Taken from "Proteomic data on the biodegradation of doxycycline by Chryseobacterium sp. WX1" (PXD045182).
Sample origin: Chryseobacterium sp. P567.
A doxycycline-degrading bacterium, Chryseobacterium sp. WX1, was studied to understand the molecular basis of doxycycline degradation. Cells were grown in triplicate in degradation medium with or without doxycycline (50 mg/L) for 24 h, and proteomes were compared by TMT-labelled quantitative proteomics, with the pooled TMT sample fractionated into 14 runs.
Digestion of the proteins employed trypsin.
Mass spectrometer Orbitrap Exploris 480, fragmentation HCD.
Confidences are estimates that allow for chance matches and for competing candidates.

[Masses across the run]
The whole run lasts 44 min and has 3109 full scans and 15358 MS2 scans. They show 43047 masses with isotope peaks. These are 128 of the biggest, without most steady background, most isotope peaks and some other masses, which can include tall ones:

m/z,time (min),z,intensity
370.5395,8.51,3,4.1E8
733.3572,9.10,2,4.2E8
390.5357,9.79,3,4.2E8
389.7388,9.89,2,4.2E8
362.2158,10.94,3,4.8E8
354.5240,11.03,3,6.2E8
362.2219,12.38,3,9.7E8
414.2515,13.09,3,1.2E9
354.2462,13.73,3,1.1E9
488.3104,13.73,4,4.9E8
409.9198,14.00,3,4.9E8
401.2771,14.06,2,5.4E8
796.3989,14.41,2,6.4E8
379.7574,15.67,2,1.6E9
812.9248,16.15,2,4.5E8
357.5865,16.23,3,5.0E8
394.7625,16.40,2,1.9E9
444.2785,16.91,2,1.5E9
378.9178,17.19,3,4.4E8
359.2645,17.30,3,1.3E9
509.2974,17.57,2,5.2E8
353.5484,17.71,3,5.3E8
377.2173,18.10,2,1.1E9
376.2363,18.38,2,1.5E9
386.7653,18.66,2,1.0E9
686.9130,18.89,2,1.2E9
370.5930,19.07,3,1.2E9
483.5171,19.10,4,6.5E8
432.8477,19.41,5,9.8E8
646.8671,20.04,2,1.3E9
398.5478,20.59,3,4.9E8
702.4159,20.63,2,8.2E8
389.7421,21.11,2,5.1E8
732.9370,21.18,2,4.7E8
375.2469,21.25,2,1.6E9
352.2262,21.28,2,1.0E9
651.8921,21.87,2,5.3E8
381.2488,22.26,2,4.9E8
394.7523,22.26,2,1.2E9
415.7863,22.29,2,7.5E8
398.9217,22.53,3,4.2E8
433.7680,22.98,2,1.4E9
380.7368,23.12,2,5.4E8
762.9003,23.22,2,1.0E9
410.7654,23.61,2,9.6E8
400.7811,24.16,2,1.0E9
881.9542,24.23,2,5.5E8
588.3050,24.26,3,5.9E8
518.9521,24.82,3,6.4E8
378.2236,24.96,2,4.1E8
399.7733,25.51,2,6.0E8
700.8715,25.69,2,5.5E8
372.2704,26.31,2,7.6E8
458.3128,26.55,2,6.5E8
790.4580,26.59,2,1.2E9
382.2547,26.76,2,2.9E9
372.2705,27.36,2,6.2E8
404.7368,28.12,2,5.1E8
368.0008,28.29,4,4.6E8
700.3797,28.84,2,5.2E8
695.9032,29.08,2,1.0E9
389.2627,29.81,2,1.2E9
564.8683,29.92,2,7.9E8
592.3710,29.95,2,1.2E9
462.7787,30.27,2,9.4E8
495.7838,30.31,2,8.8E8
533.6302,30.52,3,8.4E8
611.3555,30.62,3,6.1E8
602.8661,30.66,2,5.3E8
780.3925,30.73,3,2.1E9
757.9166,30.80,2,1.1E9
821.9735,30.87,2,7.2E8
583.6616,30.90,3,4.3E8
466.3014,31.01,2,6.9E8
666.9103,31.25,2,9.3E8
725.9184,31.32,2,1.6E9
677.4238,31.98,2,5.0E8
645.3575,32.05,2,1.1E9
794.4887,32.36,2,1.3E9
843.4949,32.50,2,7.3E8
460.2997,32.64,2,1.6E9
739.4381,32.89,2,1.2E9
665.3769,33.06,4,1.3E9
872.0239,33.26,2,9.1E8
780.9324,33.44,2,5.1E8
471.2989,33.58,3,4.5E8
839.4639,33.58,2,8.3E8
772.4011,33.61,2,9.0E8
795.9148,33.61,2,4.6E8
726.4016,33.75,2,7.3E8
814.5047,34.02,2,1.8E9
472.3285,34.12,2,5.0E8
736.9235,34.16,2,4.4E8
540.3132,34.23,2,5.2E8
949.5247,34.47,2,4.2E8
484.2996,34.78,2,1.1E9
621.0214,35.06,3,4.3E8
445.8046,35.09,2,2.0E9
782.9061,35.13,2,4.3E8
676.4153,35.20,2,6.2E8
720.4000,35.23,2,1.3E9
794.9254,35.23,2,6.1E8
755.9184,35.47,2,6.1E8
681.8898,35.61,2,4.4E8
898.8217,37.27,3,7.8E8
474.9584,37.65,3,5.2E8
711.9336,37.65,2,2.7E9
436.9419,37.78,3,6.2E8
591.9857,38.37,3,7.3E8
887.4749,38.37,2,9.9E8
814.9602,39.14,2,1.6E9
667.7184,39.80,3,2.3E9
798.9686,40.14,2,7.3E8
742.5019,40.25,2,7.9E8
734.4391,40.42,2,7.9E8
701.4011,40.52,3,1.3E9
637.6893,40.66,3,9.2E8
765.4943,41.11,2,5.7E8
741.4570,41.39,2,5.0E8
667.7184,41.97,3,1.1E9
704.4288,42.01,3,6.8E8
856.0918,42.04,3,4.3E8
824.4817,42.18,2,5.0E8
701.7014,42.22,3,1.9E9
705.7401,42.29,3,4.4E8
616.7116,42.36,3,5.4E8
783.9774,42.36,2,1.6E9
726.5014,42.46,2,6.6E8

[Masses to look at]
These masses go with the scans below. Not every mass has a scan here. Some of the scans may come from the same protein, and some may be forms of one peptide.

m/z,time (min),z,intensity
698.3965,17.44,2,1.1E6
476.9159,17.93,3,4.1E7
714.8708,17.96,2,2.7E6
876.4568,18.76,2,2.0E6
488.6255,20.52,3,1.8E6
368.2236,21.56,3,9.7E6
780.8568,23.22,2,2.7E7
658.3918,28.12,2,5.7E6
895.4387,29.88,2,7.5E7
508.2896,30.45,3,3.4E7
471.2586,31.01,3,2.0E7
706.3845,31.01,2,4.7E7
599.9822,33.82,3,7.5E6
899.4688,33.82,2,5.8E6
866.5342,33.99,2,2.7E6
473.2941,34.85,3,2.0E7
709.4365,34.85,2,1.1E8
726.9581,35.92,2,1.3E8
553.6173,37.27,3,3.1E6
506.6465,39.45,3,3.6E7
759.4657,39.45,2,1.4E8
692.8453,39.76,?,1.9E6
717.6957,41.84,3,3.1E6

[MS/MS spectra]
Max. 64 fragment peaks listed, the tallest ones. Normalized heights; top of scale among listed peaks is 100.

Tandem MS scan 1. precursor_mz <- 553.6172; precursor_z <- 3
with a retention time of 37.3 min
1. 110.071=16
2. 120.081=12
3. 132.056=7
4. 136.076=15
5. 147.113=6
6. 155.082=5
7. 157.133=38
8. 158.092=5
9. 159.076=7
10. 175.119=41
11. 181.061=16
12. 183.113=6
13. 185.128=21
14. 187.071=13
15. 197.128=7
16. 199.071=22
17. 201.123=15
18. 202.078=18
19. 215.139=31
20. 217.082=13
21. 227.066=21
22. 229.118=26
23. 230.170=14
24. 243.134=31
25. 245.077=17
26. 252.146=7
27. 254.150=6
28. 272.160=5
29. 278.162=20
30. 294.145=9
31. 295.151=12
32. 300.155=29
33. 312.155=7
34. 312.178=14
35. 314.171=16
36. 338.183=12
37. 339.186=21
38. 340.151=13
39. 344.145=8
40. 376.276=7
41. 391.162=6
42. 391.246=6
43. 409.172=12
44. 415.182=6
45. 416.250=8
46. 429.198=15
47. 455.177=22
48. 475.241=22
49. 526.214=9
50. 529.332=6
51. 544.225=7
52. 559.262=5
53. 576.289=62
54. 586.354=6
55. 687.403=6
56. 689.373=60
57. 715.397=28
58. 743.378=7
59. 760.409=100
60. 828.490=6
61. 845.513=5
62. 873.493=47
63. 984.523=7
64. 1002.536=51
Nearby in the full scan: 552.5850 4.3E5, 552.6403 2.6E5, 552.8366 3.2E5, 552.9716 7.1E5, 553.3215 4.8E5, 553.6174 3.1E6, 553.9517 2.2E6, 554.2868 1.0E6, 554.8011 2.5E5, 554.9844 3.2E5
Peaks accounted for: 175.119 = y1; 312.178 = y2; 475.241 = y3; 576.289 = y4; 689.373 = y5; 760.409 = y6; 873.493 = y7; 1002.536 = y8; 245.077 = b2; 544.225 = b5; 158.092 = y1-17; 295.151 = y2-17; 559.262 = y4-17; 743.378 = y6-17; 984.523 = y8-18; 227.066 = b2-18; 340.151 = b3-18; 455.177 = b4-18; 526.214 = b5-18; 217.082 = a2; 157.133 = internal-AI-28; 159.076 = internal-DA-28; 185.128 = internal-AI; 187.071 = internal-DA; 197.128 = internal-LT-18; 201.123 = internal-DL-28; 215.139 = internal-LT; 229.118 = internal-DL; 243.134 = internal-IE; 300.155 = internal-LDA; 314.171 = internal-AIE; 344.145 = internal-DLD; 415.182 = internal-DLDA; 429.198 = internal-DAIE; 110.071 = Imm-H; 136.076 = Imm-Y
Plausible peptides:
  EDLDAIEIALTYHR - 99%
Protein: ParB/RepB/Spo0J family partition protein (EU348_16855, A0A411DQX2, Chryseobacterium indologenes)

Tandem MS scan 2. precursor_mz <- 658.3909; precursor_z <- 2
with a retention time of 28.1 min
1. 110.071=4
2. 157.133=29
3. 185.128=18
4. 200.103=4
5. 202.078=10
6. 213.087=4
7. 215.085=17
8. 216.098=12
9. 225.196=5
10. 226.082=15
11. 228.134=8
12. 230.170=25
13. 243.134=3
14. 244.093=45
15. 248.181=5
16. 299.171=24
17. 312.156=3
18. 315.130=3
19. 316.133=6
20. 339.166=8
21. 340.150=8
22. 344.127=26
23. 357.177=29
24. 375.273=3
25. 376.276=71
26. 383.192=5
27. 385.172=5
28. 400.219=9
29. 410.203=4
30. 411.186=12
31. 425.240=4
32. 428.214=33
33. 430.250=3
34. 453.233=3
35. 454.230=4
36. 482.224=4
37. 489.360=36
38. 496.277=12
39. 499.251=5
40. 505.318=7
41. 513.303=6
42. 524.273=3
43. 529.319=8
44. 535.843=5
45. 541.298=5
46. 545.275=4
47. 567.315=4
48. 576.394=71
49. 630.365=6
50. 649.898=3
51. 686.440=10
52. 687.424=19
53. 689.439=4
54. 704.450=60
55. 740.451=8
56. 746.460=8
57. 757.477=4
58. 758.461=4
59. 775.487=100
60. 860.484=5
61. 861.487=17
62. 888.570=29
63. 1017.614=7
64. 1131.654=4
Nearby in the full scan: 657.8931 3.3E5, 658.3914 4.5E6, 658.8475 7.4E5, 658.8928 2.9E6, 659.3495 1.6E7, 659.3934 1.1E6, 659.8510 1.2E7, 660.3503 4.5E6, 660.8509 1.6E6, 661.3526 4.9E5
Peaks accounted for: 376.276 = y1; 489.360 = y2; 576.394 = y3; 704.450 = y4; 775.487 = y5; 888.570 = y6; 1017.614 = y7; 1131.654 = y8; 185.128 = b2; 299.171 = b3; 428.214 = b4; 541.298 = b5; 686.440 = y4-18; 687.424 = y4-17; 757.477 = y5-18; 758.461 = y5-17; 410.203 = b4-18; 411.186 = b4-17; 524.273 = b5-17; 157.133 = a2; 400.219 = a4; 513.303 = a5; 200.103 = internal-AQ; 216.098 = internal-QS; 226.082 = internal-NE-18; 228.134 = internal-LN; 243.134 = internal-EL; 244.093 = internal-NE; 339.166 = internal-LNE-18; 357.177 = internal-LNE; 230.170 = tag ion
Plausible peptides:
  ALNELAQSIK(tmt) - 99%
Protein: ParB/RepB/Spo0J family partition protein (EU348_16855, A0A411DQX2, Chryseobacterium indologenes)

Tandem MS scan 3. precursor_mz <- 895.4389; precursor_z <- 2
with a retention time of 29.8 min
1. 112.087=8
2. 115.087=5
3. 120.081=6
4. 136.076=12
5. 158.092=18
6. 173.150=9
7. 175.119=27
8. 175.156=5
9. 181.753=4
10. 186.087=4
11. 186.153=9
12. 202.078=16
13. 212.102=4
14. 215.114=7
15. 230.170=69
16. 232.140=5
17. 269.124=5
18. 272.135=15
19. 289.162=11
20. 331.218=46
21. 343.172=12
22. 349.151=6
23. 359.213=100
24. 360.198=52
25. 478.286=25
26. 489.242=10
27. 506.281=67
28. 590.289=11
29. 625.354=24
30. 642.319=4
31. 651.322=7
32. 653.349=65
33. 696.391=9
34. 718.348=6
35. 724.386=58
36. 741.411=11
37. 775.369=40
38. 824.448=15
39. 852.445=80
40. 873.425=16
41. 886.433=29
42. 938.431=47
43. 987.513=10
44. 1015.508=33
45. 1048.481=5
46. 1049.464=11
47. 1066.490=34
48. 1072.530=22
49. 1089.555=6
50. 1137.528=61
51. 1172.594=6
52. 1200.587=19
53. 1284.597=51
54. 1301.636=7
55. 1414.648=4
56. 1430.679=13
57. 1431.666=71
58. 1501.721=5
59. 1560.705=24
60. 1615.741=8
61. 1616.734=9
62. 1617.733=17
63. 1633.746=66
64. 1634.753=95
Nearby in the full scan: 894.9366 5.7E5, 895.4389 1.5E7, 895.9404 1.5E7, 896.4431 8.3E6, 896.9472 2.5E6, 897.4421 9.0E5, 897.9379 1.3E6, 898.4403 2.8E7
Peaks accounted for: 175.119 = y1; 232.140 = y2; 289.162 = y3; 360.198 = y4; 489.242 = y5; 590.289 = y6; 718.348 = y7; 775.369 = y8; 938.431 = y9; 1066.490 = y10; 1137.528 = y11; 1284.597 = y12; 1431.666 = y13; 359.213 = b1; 506.281 = b2; 653.349 = b3; 724.386 = b4; 852.445 = b5; 1015.508 = b6; 1072.530 = b7; 1200.587 = b8; 1301.636 = b9; 1430.679 = b10; 1501.721 = b11; 158.092 = y1-17; 215.114 = y2-17; 272.135 = y3-17; 343.172 = y4-17; 1048.481 = y10-18; 1049.464 = y10-17; 1414.648 = y13-17; 331.218 = a1; 478.286 = a2; 625.354 = a3; 696.391 = a4; 824.448 = a5; 987.513 = a6; 1172.594 = a8; 886.433 = p-18^2; 186.087 = internal-GQ; 349.151 = internal-QYG; 112.087 = Imm-R-17; 120.081 = Imm-F; 136.076 = Imm-Y; 230.170 = tag ion
Plausible peptides:
  (tmt)-EFFAQYGQTEAGGR - 99%
Protein: Long-chain fatty acid--CoA ligase (EU348_10520, A0A411DMK1, Chryseobacterium indologenes)

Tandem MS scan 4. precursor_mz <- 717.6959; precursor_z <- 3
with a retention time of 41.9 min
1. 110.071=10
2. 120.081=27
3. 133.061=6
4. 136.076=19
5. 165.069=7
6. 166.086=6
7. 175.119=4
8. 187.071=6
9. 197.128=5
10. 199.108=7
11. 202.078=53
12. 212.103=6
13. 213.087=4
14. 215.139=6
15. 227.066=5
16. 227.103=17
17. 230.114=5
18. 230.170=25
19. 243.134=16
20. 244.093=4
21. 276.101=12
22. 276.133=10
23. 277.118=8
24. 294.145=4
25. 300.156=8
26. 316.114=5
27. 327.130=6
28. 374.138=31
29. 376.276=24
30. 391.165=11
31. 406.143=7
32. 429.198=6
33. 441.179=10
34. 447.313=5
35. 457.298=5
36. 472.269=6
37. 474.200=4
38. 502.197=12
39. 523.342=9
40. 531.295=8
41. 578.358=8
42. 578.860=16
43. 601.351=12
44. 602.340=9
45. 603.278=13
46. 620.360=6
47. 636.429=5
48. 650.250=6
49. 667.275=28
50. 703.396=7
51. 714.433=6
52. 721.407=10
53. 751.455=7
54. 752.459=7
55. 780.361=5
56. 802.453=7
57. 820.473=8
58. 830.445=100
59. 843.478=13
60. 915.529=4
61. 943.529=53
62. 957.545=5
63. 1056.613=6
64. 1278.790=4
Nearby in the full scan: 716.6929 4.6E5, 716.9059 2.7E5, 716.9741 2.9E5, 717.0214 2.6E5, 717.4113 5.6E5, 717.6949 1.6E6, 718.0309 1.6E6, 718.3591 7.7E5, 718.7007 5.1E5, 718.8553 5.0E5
Peaks accounted for: 166.086 = y1; 294.145 = y2; 441.179 = y3; 667.275 = y5; 780.361 = y6; 531.295 = b3; 602.340 = b4; 830.445 = b6; 943.529 = b7; 1056.613 = b8; 276.133 = y2-18; 277.118 = y2-17; 603.278 = y5-64; 650.250 = y5-17; 802.453 = a6; 915.529 = a7; 300.156 = internal-ADL; 316.114 = internal-EAD; 374.138 = internal-PEM(ox); 429.198 = internal-EADL; 502.197 = internal-PEM(ox)Q; 120.081 = Imm-F; 230.170 = tag ion
Plausible peptides:
  (tmt)-ATEADLIIEGEIPEM(ox)QF - 98%
Protein: CoA transferase subunit B (EU348_08700, A0A411DLL2, Chryseobacterium indologenes)

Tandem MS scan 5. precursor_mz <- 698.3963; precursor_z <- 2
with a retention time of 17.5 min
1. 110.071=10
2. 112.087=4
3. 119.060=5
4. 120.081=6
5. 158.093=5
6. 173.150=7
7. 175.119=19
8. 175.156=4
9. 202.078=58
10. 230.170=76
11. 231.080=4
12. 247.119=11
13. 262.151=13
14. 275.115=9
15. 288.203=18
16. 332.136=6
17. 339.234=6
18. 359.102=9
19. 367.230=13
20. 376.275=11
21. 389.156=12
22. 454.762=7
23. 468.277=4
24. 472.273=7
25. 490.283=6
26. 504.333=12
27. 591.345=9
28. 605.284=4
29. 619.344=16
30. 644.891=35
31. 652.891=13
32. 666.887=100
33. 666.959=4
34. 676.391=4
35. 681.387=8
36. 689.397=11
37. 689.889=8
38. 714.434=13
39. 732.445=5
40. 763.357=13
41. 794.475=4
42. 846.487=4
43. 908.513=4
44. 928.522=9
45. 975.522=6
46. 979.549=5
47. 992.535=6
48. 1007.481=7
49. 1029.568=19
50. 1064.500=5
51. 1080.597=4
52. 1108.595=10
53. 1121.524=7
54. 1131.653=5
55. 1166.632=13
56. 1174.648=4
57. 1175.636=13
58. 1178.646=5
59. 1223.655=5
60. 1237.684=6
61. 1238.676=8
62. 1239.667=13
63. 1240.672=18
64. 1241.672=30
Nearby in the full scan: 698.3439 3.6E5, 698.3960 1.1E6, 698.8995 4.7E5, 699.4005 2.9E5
Peaks accounted for: 175.119 = y1; 288.203 = y2; 928.522 = y9; 1029.568 = y10; 367.230 = b1; 468.277 = b2; 681.387 = b5; 794.475 = b6; 908.513 = b7; 454.762 = b7^2; 979.549 = b8; 490.283 = b8^2; 1108.595 = b9; 158.093 = y1-17; 339.234 = a1; 1080.597 = a9; 689.397 = p-18^2; 689.889 = p-17^2; 110.071 = Imm-H; 112.087 = Imm-R-17; 230.170 = tag ion
Plausible peptides:
  (tmt)-HTGGVINAELR - 99%
Protein: Long-chain fatty acid--CoA ligase (EU348_10520, A0A411DMK1, Chryseobacterium indologenes)

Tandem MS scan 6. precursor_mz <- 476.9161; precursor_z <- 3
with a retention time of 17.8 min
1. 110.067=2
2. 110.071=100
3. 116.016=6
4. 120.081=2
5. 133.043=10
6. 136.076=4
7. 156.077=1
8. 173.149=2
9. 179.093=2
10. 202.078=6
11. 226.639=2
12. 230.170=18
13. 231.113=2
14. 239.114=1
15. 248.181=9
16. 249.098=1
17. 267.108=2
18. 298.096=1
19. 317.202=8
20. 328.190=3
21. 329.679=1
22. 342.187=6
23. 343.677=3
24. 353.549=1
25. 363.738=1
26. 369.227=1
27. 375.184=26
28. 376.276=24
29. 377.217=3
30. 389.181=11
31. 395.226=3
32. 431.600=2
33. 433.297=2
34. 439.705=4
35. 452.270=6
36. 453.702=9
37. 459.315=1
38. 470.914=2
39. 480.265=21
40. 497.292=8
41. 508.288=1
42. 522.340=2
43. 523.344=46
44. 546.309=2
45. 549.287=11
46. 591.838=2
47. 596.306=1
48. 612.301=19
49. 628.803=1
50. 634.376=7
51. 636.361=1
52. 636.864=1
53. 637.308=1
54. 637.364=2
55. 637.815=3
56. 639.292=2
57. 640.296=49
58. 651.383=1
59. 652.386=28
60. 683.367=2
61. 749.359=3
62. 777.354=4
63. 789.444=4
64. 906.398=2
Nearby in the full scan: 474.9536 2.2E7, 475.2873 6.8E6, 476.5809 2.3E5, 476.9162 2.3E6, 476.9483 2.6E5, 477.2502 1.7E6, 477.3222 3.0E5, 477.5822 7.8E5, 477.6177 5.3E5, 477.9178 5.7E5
Peaks accounted for: 376.276 = y1; 523.344 = y2; 652.386 = y3; 789.444 = y4; 395.226 = y4^2; 317.202 = b1; 480.265 = b2; 640.296 = b3; 777.354 = b4; 389.181 = b4^2; 906.398 = b5; 453.702 = b5^2; 634.376 = y3-18; 452.270 = a2; 612.301 = a3; 749.359 = a4; 470.914 = p-18^3; 239.114 = internal-HE-28; 249.098 = internal-HE-18; 267.108 = internal-HE; 298.096 = internal-C(cam)H; 110.071 = Imm-H; 120.081 = Imm-F; 133.043 = Imm-C(cam); 136.076 = Imm-Y; 230.170 = tag ion
Plausible peptides:
  (tmt)-SYC(cam)HEFK(tmt) - 99%
Protein: Long-chain fatty acid--CoA ligase (EU348_10520, A0A411DMK1, Chryseobacterium indologenes)

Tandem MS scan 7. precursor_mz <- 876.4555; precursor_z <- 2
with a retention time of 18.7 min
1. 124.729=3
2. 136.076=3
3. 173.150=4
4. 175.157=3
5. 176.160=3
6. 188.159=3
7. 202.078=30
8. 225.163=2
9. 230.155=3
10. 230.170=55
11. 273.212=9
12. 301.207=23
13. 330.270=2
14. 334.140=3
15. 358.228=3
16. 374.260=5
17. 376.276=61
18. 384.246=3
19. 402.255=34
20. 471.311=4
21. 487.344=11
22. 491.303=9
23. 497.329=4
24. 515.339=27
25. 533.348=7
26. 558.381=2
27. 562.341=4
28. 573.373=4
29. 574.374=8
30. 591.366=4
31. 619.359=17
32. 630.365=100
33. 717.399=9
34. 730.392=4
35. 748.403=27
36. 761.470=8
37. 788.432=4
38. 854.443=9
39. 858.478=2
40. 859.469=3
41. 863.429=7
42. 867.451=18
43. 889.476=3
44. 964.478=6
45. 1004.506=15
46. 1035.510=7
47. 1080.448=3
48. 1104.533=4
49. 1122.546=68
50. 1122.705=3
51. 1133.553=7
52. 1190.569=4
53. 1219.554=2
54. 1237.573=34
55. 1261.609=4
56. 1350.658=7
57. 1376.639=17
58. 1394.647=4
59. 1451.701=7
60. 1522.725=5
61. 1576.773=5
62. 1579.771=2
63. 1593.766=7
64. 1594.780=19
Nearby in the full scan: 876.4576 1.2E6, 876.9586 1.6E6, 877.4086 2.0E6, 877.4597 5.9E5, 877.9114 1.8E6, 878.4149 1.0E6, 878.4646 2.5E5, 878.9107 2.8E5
Peaks accounted for: 376.276 = y1; 491.303 = y2; 562.341 = y3; 619.359 = y4; 748.403 = y5; 863.429 = y6; 964.478 = y7; 1035.510 = y8; 1122.546 = y9; 1237.573 = y10; 1350.658 = y11; 1451.701 = y12; 301.207 = b1; 402.255 = b2; 515.339 = b3; 630.365 = b4; 717.399 = b5; 788.432 = b6; 889.476 = b7; 1004.506 = b8; 1133.553 = b9; 1190.569 = b10; 1261.609 = b11; 1376.639 = b12; 730.392 = y5-18; 1104.533 = y9-18; 1219.554 = y10-18; 384.246 = b2-18; 497.329 = b3-18; 273.212 = a1; 374.260 = a2; 487.344 = a3; 867.451 = p-18^2; 230.170 = tag ion
Plausible peptides:
  (tmt)-ATIN(deam)SATDEGADK(tmt) - 99%
Protein: ParB/RepB/Spo0J family partition protein (EU348_16855, A0A411DQX2, Chryseobacterium indologenes)

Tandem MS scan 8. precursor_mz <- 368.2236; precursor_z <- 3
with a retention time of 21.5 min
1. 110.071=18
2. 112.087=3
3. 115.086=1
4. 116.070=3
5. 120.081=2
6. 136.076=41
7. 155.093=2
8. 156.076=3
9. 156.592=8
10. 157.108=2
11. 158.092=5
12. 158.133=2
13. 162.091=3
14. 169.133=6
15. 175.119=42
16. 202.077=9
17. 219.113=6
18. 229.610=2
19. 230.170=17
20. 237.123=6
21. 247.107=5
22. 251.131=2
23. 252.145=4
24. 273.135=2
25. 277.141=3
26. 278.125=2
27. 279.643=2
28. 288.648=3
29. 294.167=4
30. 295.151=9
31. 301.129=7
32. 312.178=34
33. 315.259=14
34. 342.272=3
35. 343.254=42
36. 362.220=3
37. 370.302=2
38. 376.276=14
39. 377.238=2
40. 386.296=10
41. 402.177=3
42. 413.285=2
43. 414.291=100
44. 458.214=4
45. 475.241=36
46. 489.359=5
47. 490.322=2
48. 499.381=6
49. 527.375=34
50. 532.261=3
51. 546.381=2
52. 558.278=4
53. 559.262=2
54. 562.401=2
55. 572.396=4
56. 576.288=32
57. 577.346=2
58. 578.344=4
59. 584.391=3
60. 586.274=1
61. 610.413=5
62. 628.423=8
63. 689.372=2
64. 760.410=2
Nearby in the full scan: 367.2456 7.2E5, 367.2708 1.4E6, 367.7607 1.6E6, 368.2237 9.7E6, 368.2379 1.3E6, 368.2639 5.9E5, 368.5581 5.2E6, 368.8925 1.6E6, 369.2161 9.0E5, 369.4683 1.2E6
Compared with scan 1, the neutral mass is about 556.18 Da lighter. The peaks in common include scan 1's y1, y2, y3, y4, y5 and y6.
Peaks accounted for: 175.119 = y1; 312.178 = y2; 156.592 = y2^2; 475.241 = y3; 576.288 = y4; 288.648 = y4^2; 689.372 = y5; 760.410 = y6; 343.254 = b1; 414.291 = b2; 527.375 = b3; 628.423 = b4; 157.108 = y1-18; 158.092 = y1-17; 294.167 = y2-18; 295.151 = y2-17; 458.214 = y3-17; 229.610 = y3-17^2; 558.278 = y4-18; 559.262 = y4-17; 279.643 = y4-18^2; 610.413 = b4-18; 315.259 = a1; 386.296 = a2; 499.381 = a3; 362.220 = p-18^3; 273.135 = internal-YH-28; 301.129 = internal-YH; 402.177 = internal-TYH; 110.071 = Imm-H; 112.087 = Imm-R-17; 136.076 = Imm-Y; 230.170 = tag ion
Plausible peptides:
  (tmt)-IALTYHR - 99%
Protein: ParB/RepB/Spo0J family partition protein (EU348_16855, A0A411DQX2, Chryseobacterium indologenes)

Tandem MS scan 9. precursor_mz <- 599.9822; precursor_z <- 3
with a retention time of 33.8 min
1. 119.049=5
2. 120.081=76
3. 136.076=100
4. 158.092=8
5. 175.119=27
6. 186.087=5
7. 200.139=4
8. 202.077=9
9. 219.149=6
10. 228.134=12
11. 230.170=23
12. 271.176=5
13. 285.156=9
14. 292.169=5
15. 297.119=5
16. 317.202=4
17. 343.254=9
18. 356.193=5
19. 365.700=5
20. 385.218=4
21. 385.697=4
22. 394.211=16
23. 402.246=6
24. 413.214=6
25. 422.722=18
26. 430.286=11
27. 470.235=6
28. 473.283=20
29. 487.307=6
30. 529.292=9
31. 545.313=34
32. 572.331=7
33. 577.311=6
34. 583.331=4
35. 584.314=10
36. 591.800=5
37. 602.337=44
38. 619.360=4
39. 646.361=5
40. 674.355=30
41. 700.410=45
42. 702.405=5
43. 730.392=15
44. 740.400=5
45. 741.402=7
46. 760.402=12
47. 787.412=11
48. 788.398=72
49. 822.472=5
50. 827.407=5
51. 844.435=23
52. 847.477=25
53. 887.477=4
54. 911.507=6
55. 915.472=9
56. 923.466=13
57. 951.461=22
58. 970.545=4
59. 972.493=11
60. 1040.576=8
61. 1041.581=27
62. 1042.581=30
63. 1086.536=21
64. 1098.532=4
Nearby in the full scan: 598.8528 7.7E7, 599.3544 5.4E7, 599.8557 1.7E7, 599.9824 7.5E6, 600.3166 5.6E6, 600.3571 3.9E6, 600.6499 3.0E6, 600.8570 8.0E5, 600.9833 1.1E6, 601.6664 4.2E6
Peaks accounted for: 175.119 = y1; 402.246 = y3; 473.283 = y4; 700.410 = y6; 847.477 = y7; 343.254 = b1; 430.286 = b2; 545.313 = b3; 674.355 = b4; 788.398 = b5; 951.461 = b6; 1098.532 = b7; 158.092 = y1-17; 271.176 = y2-17; 385.218 = y3-17; 584.314 = y5-17; 646.361 = a4; 760.402 = a5; 923.466 = a6; 186.087 = internal-AN; 200.139 = internal-VQ-28; 228.134 = internal-VQ; 413.214 = internal-VQAN; 120.081 = Imm-F; 136.076 = Imm-Y; 230.170 = tag ion
Plausible peptides:
  (tmt)-LSDENYFVQANLR - 99%
Protein: TonB-dependent receptor (EU348_12575, A0A411DNN0, Chryseobacterium indologenes)

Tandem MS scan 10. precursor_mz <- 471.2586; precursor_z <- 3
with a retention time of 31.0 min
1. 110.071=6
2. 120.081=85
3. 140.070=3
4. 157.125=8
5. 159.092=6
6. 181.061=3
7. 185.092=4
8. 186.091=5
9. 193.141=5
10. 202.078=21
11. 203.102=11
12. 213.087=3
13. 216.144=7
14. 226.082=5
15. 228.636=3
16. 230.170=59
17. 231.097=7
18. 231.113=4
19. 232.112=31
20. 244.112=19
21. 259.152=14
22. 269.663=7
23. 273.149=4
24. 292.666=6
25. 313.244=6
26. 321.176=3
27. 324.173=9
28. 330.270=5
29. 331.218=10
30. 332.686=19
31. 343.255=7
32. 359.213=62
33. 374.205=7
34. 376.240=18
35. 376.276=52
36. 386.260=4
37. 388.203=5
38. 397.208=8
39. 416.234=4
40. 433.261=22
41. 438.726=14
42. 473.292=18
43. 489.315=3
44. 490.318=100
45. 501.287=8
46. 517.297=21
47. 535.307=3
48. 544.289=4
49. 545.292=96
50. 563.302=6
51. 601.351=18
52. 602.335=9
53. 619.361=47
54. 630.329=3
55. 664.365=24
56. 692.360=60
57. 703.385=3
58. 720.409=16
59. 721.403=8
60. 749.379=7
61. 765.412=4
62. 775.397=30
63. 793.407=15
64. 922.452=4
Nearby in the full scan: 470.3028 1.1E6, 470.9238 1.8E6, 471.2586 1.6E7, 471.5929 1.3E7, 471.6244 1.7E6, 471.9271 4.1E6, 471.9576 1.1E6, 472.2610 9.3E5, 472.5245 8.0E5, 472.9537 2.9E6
Peaks accounted for: 376.276 = y1; 490.318 = y2; 619.361 = y3; 720.409 = y4; 359.213 = b1; 545.292 = b2; 692.360 = b3; 793.407 = b4; 922.452 = b5; 473.292 = y2-17; 601.351 = y3-18; 602.335 = y3-17; 703.385 = y4-17; 775.397 = b4-18; 331.218 = a1; 517.297 = a2; 664.365 = a3; 765.412 = a4; 203.102 = internal-TE-28; 213.087 = internal-TE-18; 231.097 = internal-TE; 120.081 = Imm-F; 159.092 = Imm-W; 230.170 = tag ion
Plausible peptides:
  (tmt)-EWFTENK(tmt) - 99%
Protein: DUF2461 domain-containing protein (CRDW_37340, A0ABN7CIV2, Chryseobacterium gambrini)

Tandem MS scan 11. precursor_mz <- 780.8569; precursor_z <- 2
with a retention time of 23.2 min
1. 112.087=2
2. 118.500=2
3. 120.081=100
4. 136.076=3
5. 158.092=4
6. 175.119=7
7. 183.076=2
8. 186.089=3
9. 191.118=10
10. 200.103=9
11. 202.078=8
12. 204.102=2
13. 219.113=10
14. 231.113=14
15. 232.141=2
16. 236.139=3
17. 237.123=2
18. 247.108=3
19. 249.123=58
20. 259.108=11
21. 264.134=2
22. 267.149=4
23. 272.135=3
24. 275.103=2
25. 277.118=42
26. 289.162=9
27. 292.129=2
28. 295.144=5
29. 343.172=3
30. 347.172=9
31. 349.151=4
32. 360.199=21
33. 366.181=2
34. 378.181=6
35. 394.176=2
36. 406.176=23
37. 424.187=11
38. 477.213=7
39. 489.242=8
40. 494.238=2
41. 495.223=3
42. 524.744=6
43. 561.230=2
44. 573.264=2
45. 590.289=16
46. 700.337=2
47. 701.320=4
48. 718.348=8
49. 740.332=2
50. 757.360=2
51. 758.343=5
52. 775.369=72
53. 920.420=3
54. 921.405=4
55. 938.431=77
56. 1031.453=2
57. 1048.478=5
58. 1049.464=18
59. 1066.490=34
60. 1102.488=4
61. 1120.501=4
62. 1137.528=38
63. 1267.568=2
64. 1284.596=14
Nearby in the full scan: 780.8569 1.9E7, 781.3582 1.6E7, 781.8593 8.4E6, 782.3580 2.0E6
Against scan 3, the neutral mass is about 229.16 Da lighter. The peaks in common include scan 3's y5, y6, y7, y8, y9, y10, y11 and y12. Shifted by that mass: that scan's b2 to 277.118, b3 to 424.187, b4 to 495.223.
Peaks accounted for: 175.119 = y1; 232.141 = y2; 289.162 = y3; 360.199 = y4; 489.242 = y5; 590.289 = y6; 718.348 = y7; 775.369 = y8; 938.431 = y9; 1066.490 = y10; 1137.528 = y11; 1284.596 = y12; 277.118 = b2; 424.187 = b3; 495.223 = b4; 158.092 = y1-17; 272.135 = y3-17; 343.172 = y4-17; 573.264 = y6-17; 700.337 = y7-18; 701.320 = y7-17; 757.360 = y8-18; 758.343 = y8-17; 920.420 = y9-18; 921.405 = y9-17; 1048.478 = y10-18; 1049.464 = y10-17; 524.744 = y10-18^2; 1120.501 = y11-17; 1267.568 = y12-17; 259.108 = b2-18; 406.176 = b3-18; 477.213 = b4-18; 249.123 = a2; 186.089 = internal-GQ; 191.118 = internal-FA-28; 200.103 = internal-AQ; 219.113 = internal-FA; 264.134 = internal-QY-28; 267.149 = internal-FF-28; 292.129 = internal-QY; 295.144 = internal-FF; 347.172 = internal-FAQ; 349.151 = internal-QYG; 366.181 = internal-FFA; 494.238 = internal-FFAQ; 112.087 = Imm-R-17; 120.081 = Imm-F; 136.076 = Imm-Y
Plausible peptides:
  EFFAQYGQTEAGGR - 99%
Protein: Long-chain fatty acid--CoA ligase (EU348_10520, A0A411DMK1, Chryseobacterium indologenes)

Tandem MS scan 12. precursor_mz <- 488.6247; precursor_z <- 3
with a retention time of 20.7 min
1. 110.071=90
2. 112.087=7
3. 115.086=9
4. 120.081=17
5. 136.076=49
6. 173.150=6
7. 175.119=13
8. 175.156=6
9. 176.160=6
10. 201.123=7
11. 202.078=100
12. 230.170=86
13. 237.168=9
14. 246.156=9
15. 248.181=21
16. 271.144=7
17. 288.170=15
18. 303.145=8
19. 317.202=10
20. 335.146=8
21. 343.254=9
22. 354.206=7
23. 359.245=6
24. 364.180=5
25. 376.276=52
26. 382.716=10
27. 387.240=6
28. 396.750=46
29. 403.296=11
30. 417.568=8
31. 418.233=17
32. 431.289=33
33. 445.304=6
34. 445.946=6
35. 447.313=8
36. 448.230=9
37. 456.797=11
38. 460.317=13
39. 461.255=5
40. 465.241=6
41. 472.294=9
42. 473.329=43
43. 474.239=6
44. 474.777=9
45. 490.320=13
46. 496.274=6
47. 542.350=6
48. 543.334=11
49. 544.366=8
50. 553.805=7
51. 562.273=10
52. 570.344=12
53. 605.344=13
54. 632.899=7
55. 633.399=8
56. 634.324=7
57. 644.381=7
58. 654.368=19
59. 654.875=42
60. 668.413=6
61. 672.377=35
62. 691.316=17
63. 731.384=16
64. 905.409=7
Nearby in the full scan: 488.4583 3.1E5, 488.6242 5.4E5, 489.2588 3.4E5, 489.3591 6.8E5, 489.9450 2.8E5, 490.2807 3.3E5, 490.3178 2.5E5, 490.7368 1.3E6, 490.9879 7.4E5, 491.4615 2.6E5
Peaks accounted for: 376.276 = y1; 473.329 = y2; 237.168 = y2^2; 396.750 = y4^2; 343.254 = b1; 472.294 = b2; 543.334 = b3; 672.377 = b4; 496.274 = b6^2; 654.368 = b4-18; 644.381 = a4; 112.087 = Imm-R-17; 136.076 = Imm-Y; 230.170 = tag ion
Plausible peptides:
  (tmt)-IEAEYRPK(tmt) - 98%
Protein: Long-chain fatty acid--CoA ligase (EU348_10520, A0A411DMK1, Chryseobacterium indologenes)

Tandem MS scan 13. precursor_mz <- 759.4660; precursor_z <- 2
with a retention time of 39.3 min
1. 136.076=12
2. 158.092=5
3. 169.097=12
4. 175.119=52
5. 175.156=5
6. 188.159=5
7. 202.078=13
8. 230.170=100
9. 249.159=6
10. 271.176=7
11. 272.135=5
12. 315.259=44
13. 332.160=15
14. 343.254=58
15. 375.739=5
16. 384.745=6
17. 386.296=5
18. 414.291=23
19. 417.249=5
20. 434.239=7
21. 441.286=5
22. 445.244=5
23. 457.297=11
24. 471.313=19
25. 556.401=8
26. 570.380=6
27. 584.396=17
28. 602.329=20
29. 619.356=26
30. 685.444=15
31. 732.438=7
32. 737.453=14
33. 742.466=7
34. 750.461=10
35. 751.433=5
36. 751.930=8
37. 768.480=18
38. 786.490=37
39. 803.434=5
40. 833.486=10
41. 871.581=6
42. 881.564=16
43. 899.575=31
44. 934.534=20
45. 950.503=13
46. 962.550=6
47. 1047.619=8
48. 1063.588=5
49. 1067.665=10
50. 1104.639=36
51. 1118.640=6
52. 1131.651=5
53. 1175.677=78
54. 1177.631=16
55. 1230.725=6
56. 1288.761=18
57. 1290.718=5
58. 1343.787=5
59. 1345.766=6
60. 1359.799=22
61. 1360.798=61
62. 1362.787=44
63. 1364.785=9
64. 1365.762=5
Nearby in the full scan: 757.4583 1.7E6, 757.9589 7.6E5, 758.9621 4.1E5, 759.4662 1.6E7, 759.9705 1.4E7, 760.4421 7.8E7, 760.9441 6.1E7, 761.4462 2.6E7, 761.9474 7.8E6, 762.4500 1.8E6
Peaks accounted for: 175.119 = y1; 619.356 = y5; 732.438 = y6; 833.486 = y7; 417.249 = y7^2; 934.534 = y8; 1047.619 = y9; 1104.639 = y10; 1175.677 = y11; 343.254 = b1; 414.291 = b2; 471.313 = b3; 584.396 = b4; 685.444 = b5; 786.490 = b6; 899.575 = b7; 1067.665 = b9; 1230.725 = b10; 158.092 = y1-17; 271.176 = y2-17; 434.239 = y3-17; 602.329 = y5-17; 768.480 = b6-18; 881.564 = b7-18; 315.259 = a1; 386.296 = a2; 556.401 = a4; 871.581 = a7; 750.461 = p-18^2; 169.097 = internal-PA; 332.160 = internal-PAY; 445.244 = internal-IPAY; 136.076 = Imm-Y; 230.170 = tag ion
Plausible peptides:
  (tmt)-IAGLTTIPAYIR - 99%
Protein: ParB/RepB/Spo0J family partition protein (EU348_16855, A0A411DQX2, Chryseobacterium indologenes)

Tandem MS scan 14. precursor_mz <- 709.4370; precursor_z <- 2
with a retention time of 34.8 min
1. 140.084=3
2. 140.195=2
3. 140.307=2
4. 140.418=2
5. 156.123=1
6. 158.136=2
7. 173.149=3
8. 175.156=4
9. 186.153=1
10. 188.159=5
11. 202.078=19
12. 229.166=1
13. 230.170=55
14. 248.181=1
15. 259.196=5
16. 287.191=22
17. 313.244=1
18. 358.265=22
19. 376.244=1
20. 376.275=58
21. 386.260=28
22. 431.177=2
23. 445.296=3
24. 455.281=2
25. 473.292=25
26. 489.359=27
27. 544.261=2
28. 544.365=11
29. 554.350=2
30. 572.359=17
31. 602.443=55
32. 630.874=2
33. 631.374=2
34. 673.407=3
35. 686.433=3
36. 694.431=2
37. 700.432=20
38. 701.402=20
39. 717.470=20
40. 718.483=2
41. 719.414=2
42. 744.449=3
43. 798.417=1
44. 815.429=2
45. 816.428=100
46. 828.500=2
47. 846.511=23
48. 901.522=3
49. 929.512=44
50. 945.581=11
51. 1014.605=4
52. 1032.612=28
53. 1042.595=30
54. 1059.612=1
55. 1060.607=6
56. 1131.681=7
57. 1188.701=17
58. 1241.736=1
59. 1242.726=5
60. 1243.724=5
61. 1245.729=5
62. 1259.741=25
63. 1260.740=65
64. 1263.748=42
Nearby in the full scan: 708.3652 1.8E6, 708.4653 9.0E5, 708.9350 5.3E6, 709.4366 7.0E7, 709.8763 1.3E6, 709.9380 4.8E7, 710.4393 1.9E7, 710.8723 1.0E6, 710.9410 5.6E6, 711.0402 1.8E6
Peaks accounted for: 376.275 = y1; 489.359 = y2; 602.443 = y3; 717.470 = y4; 846.511 = y5; 945.581 = y6; 1032.612 = y7; 1131.681 = y8; 287.191 = b1; 386.260 = b2; 473.292 = b3; 572.359 = b4; 701.402 = b5; 816.428 = b6; 929.512 = b7; 1042.595 = b8; 828.500 = y5-18; 1014.605 = y7-18; 455.281 = b3-18; 554.350 = b4-18; 798.417 = b6-18; 259.196 = a1; 358.265 = a2; 445.296 = a3; 544.365 = a4; 673.407 = a5; 901.522 = a7; 700.432 = p-18^2; 431.177 = internal-SVED; 230.170 = tag ion
Plausible peptides:
  (tmt)-GVSVEDIIK(tmt) - 99%
Protein: CoA transferase subunit B (EU348_08700, A0A411DLL2, Chryseobacterium indologenes)

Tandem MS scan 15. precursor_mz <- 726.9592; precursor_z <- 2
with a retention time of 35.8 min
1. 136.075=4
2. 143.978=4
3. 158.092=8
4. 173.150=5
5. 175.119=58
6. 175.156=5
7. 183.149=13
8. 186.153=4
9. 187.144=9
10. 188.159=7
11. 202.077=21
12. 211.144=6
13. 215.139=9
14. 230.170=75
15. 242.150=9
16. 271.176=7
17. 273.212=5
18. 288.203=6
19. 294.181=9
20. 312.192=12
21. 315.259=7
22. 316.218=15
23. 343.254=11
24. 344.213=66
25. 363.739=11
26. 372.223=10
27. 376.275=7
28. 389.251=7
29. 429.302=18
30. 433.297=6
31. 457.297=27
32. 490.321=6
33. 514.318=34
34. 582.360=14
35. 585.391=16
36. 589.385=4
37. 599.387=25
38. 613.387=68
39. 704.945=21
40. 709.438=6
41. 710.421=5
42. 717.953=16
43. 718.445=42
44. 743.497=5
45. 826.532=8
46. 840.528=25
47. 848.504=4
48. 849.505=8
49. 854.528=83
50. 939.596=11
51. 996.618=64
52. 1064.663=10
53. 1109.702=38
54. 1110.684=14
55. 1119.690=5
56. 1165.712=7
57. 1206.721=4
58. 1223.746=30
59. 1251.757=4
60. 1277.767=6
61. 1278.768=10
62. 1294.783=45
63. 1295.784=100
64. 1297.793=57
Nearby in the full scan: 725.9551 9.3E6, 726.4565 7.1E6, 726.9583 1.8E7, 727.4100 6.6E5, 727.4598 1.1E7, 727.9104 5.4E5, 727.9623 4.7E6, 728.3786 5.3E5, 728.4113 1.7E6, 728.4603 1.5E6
Peaks accounted for: 175.119 = y1; 288.203 = y2; 389.251 = y3; 599.387 = y5; 840.528 = y7; 939.596 = y8; 996.618 = y9; 1109.702 = y10; 344.213 = b1; 457.297 = b2; 514.318 = b3; 613.387 = b4; 854.528 = b6; 1064.663 = b8; 1165.712 = b9; 158.092 = y1-17; 271.176 = y2-17; 372.223 = y3-17; 582.360 = y5-17; 710.421 = y6-17; 709.438 = b5-17; 316.218 = a1; 429.302 = a2; 585.391 = a4; 826.532 = a6; 717.953 = p-18^2; 718.445 = p-17^2; 183.149 = internal-PI-28; 187.144 = internal-IT-28; 211.144 = internal-PI; 215.139 = internal-IT; 242.150 = internal-IQ; 294.181 = internal-PIT-18; 312.192 = internal-PIT; 230.170 = tag ion
Plausible peptides:
  (tmt)-NLGVIQPITLR - 99%
Protein: ParB/RepB/Spo0J family partition protein (EU348_16855, A0A411DQX2, Chryseobacterium indologenes)

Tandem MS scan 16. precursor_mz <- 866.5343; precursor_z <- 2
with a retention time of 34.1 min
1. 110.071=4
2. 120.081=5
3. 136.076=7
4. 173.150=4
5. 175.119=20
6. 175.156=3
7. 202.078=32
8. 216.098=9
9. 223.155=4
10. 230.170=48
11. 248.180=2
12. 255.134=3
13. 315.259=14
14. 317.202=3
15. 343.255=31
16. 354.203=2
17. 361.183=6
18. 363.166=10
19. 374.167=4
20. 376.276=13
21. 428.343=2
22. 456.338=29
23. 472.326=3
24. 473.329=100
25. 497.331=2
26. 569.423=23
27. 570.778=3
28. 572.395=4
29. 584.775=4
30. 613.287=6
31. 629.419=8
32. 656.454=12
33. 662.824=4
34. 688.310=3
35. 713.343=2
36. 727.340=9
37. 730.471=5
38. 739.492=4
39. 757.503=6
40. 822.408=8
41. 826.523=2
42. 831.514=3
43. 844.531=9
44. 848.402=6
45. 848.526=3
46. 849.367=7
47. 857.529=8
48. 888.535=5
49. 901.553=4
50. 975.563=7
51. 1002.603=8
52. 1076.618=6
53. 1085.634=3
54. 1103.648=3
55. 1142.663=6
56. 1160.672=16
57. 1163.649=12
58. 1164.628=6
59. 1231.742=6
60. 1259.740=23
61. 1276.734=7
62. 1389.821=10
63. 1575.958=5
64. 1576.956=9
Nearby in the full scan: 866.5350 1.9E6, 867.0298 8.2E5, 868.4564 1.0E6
Peaks accounted for: 376.276 = y1; 473.329 = y2; 572.395 = y3; 629.419 = y4; 730.471 = y5; 831.514 = y6; 888.535 = y7; 975.563 = y8; 1076.618 = y9; 1163.649 = y10; 1276.734 = y11; 1389.821 = y12; 343.255 = b1; 456.338 = b2; 569.423 = b3; 656.454 = b4; 757.503 = b5; 844.531 = b6; 901.553 = b7; 1002.603 = b8; 1103.648 = b9; 1160.672 = b10; 1259.740 = b11; 739.492 = b5-18; 826.523 = b6-18; 1085.634 = b9-18; 1142.663 = b10-18; 315.259 = a1; 428.343 = a2; 1231.742 = a11; 857.529 = p-18^2; 230.170 = tag ion
Plausible peptides:
  (tmt)-ILLSTSGTTGVPK(tmt) - 99%
Protein: Long-chain fatty acid--CoA ligase (EU348_10520, A0A411DMK1, Chryseobacterium indologenes)

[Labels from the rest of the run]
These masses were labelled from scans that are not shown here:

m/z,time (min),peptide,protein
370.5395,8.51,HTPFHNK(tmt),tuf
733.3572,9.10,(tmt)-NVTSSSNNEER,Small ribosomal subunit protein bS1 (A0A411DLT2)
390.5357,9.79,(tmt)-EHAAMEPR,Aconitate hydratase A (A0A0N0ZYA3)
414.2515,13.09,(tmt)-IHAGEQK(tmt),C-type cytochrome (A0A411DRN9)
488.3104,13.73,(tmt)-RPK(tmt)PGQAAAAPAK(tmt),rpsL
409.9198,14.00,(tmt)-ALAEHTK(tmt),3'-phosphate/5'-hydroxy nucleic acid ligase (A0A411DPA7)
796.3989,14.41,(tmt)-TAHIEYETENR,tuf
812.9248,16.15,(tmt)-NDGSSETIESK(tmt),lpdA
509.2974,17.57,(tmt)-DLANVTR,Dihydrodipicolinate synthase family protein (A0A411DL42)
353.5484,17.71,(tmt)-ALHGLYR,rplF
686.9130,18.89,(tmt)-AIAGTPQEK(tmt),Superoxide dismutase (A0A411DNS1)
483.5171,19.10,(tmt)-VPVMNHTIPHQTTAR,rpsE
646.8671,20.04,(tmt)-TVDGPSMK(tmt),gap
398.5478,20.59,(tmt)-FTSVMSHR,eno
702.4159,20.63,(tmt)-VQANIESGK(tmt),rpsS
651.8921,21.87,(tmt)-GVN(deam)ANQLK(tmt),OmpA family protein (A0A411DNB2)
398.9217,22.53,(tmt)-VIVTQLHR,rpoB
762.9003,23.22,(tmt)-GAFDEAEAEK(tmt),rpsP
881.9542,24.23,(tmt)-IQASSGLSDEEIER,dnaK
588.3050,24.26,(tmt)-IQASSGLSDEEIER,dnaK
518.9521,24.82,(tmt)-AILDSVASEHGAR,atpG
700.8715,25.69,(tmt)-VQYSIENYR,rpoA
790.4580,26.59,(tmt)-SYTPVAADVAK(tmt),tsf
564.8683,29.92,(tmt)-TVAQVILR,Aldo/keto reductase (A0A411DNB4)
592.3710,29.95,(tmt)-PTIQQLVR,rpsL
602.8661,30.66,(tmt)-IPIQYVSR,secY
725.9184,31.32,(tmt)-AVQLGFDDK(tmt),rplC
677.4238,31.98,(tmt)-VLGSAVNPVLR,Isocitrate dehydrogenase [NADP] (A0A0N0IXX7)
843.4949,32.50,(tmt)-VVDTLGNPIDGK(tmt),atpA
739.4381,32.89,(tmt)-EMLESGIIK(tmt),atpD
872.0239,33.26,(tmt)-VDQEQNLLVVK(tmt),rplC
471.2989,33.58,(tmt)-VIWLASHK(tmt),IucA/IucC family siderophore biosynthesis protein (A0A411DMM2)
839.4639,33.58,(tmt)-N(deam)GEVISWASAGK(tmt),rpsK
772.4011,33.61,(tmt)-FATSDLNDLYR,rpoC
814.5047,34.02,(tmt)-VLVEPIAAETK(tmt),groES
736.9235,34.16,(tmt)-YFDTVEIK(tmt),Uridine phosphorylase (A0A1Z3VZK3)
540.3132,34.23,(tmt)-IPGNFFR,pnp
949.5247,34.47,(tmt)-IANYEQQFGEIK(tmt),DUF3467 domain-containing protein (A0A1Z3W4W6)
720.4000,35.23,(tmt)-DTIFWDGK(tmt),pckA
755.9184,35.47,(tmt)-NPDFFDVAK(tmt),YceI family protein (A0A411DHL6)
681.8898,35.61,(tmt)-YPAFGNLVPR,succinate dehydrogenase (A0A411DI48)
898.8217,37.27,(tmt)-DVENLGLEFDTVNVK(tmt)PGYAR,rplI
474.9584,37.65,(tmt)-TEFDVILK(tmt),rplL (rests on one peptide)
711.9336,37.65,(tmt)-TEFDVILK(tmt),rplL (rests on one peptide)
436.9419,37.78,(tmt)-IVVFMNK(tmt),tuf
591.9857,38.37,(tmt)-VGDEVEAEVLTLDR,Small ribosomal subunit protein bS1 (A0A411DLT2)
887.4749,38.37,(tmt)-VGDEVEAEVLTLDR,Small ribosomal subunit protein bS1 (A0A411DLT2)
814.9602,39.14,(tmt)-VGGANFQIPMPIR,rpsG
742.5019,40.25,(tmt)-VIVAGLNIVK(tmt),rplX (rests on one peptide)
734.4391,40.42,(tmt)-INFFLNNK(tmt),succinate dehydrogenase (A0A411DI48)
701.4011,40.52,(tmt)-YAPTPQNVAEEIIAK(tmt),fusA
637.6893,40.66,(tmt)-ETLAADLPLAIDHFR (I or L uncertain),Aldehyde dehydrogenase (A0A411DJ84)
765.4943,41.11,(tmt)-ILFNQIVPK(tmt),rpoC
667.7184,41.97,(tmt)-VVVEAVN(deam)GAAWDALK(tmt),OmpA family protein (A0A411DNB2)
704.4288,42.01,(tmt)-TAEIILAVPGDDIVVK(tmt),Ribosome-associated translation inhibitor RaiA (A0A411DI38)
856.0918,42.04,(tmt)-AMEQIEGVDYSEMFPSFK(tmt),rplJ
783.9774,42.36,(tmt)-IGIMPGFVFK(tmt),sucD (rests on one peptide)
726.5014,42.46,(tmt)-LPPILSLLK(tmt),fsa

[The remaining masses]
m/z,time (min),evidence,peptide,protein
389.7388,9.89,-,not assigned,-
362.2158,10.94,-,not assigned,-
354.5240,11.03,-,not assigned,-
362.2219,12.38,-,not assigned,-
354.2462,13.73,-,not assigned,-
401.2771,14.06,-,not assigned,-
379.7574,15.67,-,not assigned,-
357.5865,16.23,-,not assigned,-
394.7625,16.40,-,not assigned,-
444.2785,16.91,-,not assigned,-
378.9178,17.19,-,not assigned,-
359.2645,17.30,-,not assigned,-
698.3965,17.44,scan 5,(tmt)-HTGGVINAELR,Long-chain fatty acid--CoA ligase (A0A411DMK1)
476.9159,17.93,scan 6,(tmt)-SYC(cam)HEFK(tmt),Long-chain fatty acid--CoA ligase (A0A411DMK1)
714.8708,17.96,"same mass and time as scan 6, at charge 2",(tmt)-SYC(cam)HEFK(tmt),Long-chain fatty acid--CoA ligase (A0A411DMK1)
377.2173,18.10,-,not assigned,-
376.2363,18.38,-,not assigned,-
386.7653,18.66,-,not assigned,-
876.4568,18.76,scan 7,(tmt)-ATIN(deam)SATDEGADK(tmt),ParB/RepB/Spo0J family partition protein (A0A411DQX2)
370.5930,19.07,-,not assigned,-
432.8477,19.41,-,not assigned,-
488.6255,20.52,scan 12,(tmt)-IEAEYRPK(tmt),Long-chain fatty acid--CoA ligase (A0A411DMK1)
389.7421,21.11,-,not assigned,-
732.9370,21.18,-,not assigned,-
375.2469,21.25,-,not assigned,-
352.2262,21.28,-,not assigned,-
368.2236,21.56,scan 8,(tmt)-IALTYHR,ParB/RepB/Spo0J family partition protein (A0A411DQX2)
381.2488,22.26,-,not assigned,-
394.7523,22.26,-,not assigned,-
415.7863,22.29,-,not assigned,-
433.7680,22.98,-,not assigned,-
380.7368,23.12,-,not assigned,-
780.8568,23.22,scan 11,EFFAQYGQTEAGGR,Long-chain fatty acid--CoA ligase (A0A411DMK1)
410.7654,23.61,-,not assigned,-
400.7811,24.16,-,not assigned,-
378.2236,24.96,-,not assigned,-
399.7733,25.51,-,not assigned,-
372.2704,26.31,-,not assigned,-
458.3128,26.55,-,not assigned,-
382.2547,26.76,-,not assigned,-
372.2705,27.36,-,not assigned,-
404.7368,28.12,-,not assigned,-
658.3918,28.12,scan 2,ALNELAQSIK(tmt),ParB/RepB/Spo0J family partition protein (A0A411DQX2)
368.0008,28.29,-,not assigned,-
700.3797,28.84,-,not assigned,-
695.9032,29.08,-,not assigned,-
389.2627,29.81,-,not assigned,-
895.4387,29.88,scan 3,(tmt)-EFFAQYGQTEAGGR,Long-chain fatty acid--CoA ligase (A0A411DMK1)
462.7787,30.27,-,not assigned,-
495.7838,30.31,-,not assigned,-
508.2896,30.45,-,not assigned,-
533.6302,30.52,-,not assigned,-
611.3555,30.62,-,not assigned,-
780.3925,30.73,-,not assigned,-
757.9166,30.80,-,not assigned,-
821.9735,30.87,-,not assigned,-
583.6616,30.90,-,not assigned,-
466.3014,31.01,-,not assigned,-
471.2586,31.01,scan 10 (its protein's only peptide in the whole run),(tmt)-EWFTENK(tmt),DUF2461 domain-containing protein (A0ABN7CIV2) (rests on one peptide)
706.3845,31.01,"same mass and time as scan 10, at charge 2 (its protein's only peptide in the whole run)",(tmt)-EWFTENK(tmt),DUF2461 domain-containing protein (A0ABN7CIV2) (rests on one peptide)
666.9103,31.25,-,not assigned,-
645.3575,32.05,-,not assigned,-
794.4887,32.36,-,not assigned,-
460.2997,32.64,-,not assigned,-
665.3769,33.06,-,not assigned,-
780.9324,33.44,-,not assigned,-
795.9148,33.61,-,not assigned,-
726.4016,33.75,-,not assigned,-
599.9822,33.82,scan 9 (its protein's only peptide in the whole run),(tmt)-LSDENYFVQANLR,TonB-dependent receptor (A0A411DNN0) (rests on one peptide)
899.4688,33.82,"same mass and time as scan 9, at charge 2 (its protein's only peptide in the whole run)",(tmt)-LSDENYFVQANLR,TonB-dependent receptor (A0A411DNN0) (rests on one peptide)
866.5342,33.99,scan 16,(tmt)-ILLSTSGTTGVPK(tmt),Long-chain fatty acid--CoA ligase (A0A411DMK1)
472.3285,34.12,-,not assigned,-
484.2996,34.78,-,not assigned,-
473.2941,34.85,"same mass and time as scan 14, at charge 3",(tmt)-GVSVEDIIK(tmt),CoA transferase subunit B (A0A411DLL2)
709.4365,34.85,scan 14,(tmt)-GVSVEDIIK(tmt),CoA transferase subunit B (A0A411DLL2)
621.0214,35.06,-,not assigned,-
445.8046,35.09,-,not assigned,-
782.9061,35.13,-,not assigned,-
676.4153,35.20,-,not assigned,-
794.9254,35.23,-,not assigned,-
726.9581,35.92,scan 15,(tmt)-NLGVIQPITLR,ParB/RepB/Spo0J family partition protein (A0A411DQX2)
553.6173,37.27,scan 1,EDLDAIEIALTYHR,ParB/RepB/Spo0J family partition protein (A0A411DQX2)
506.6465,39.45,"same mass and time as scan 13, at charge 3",(tmt)-IAGLTTIPAYIR,ParB/RepB/Spo0J family partition protein (A0A411DQX2)
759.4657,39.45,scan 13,(tmt)-IAGLTTIPAYIR,ParB/RepB/Spo0J family partition protein (A0A411DQX2)
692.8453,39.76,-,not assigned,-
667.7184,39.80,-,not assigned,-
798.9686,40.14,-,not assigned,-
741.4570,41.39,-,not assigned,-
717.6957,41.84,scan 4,(tmt)-ATEADLIIEGEIPEM(ox)QF,CoA transferase subunit B (A0A411DLL2)
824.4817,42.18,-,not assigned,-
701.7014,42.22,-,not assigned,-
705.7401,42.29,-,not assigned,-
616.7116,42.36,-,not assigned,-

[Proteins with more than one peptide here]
- Scans 1, 2, 7, 8, 13 and 15: 6 peptides of ParB/RepB/Spo0J family partition protein (EU348_16855, A0A411DQX2, Chryseobacterium indologenes). These scans cover residues 22-34, 62-82, 102-113 and 132-145 of its 296 residues.
- Scans 3, 5, 6, 11, 12 and 16: 5 peptides of Long-chain fatty acid--CoA ligase (EU348_10520, A0A411DMK1, Chryseobacterium indologenes). These scans cover residues 82-89, 131-143, 248-258, 263-269 and 271-284 of its 462 residues.
- Scans 4 and 14: 2 peptides of CoA transferase subunit B (EU348_08700, A0A411DLL2, Chryseobacterium indologenes). These scans cover residues 192-217 of its 217 residues.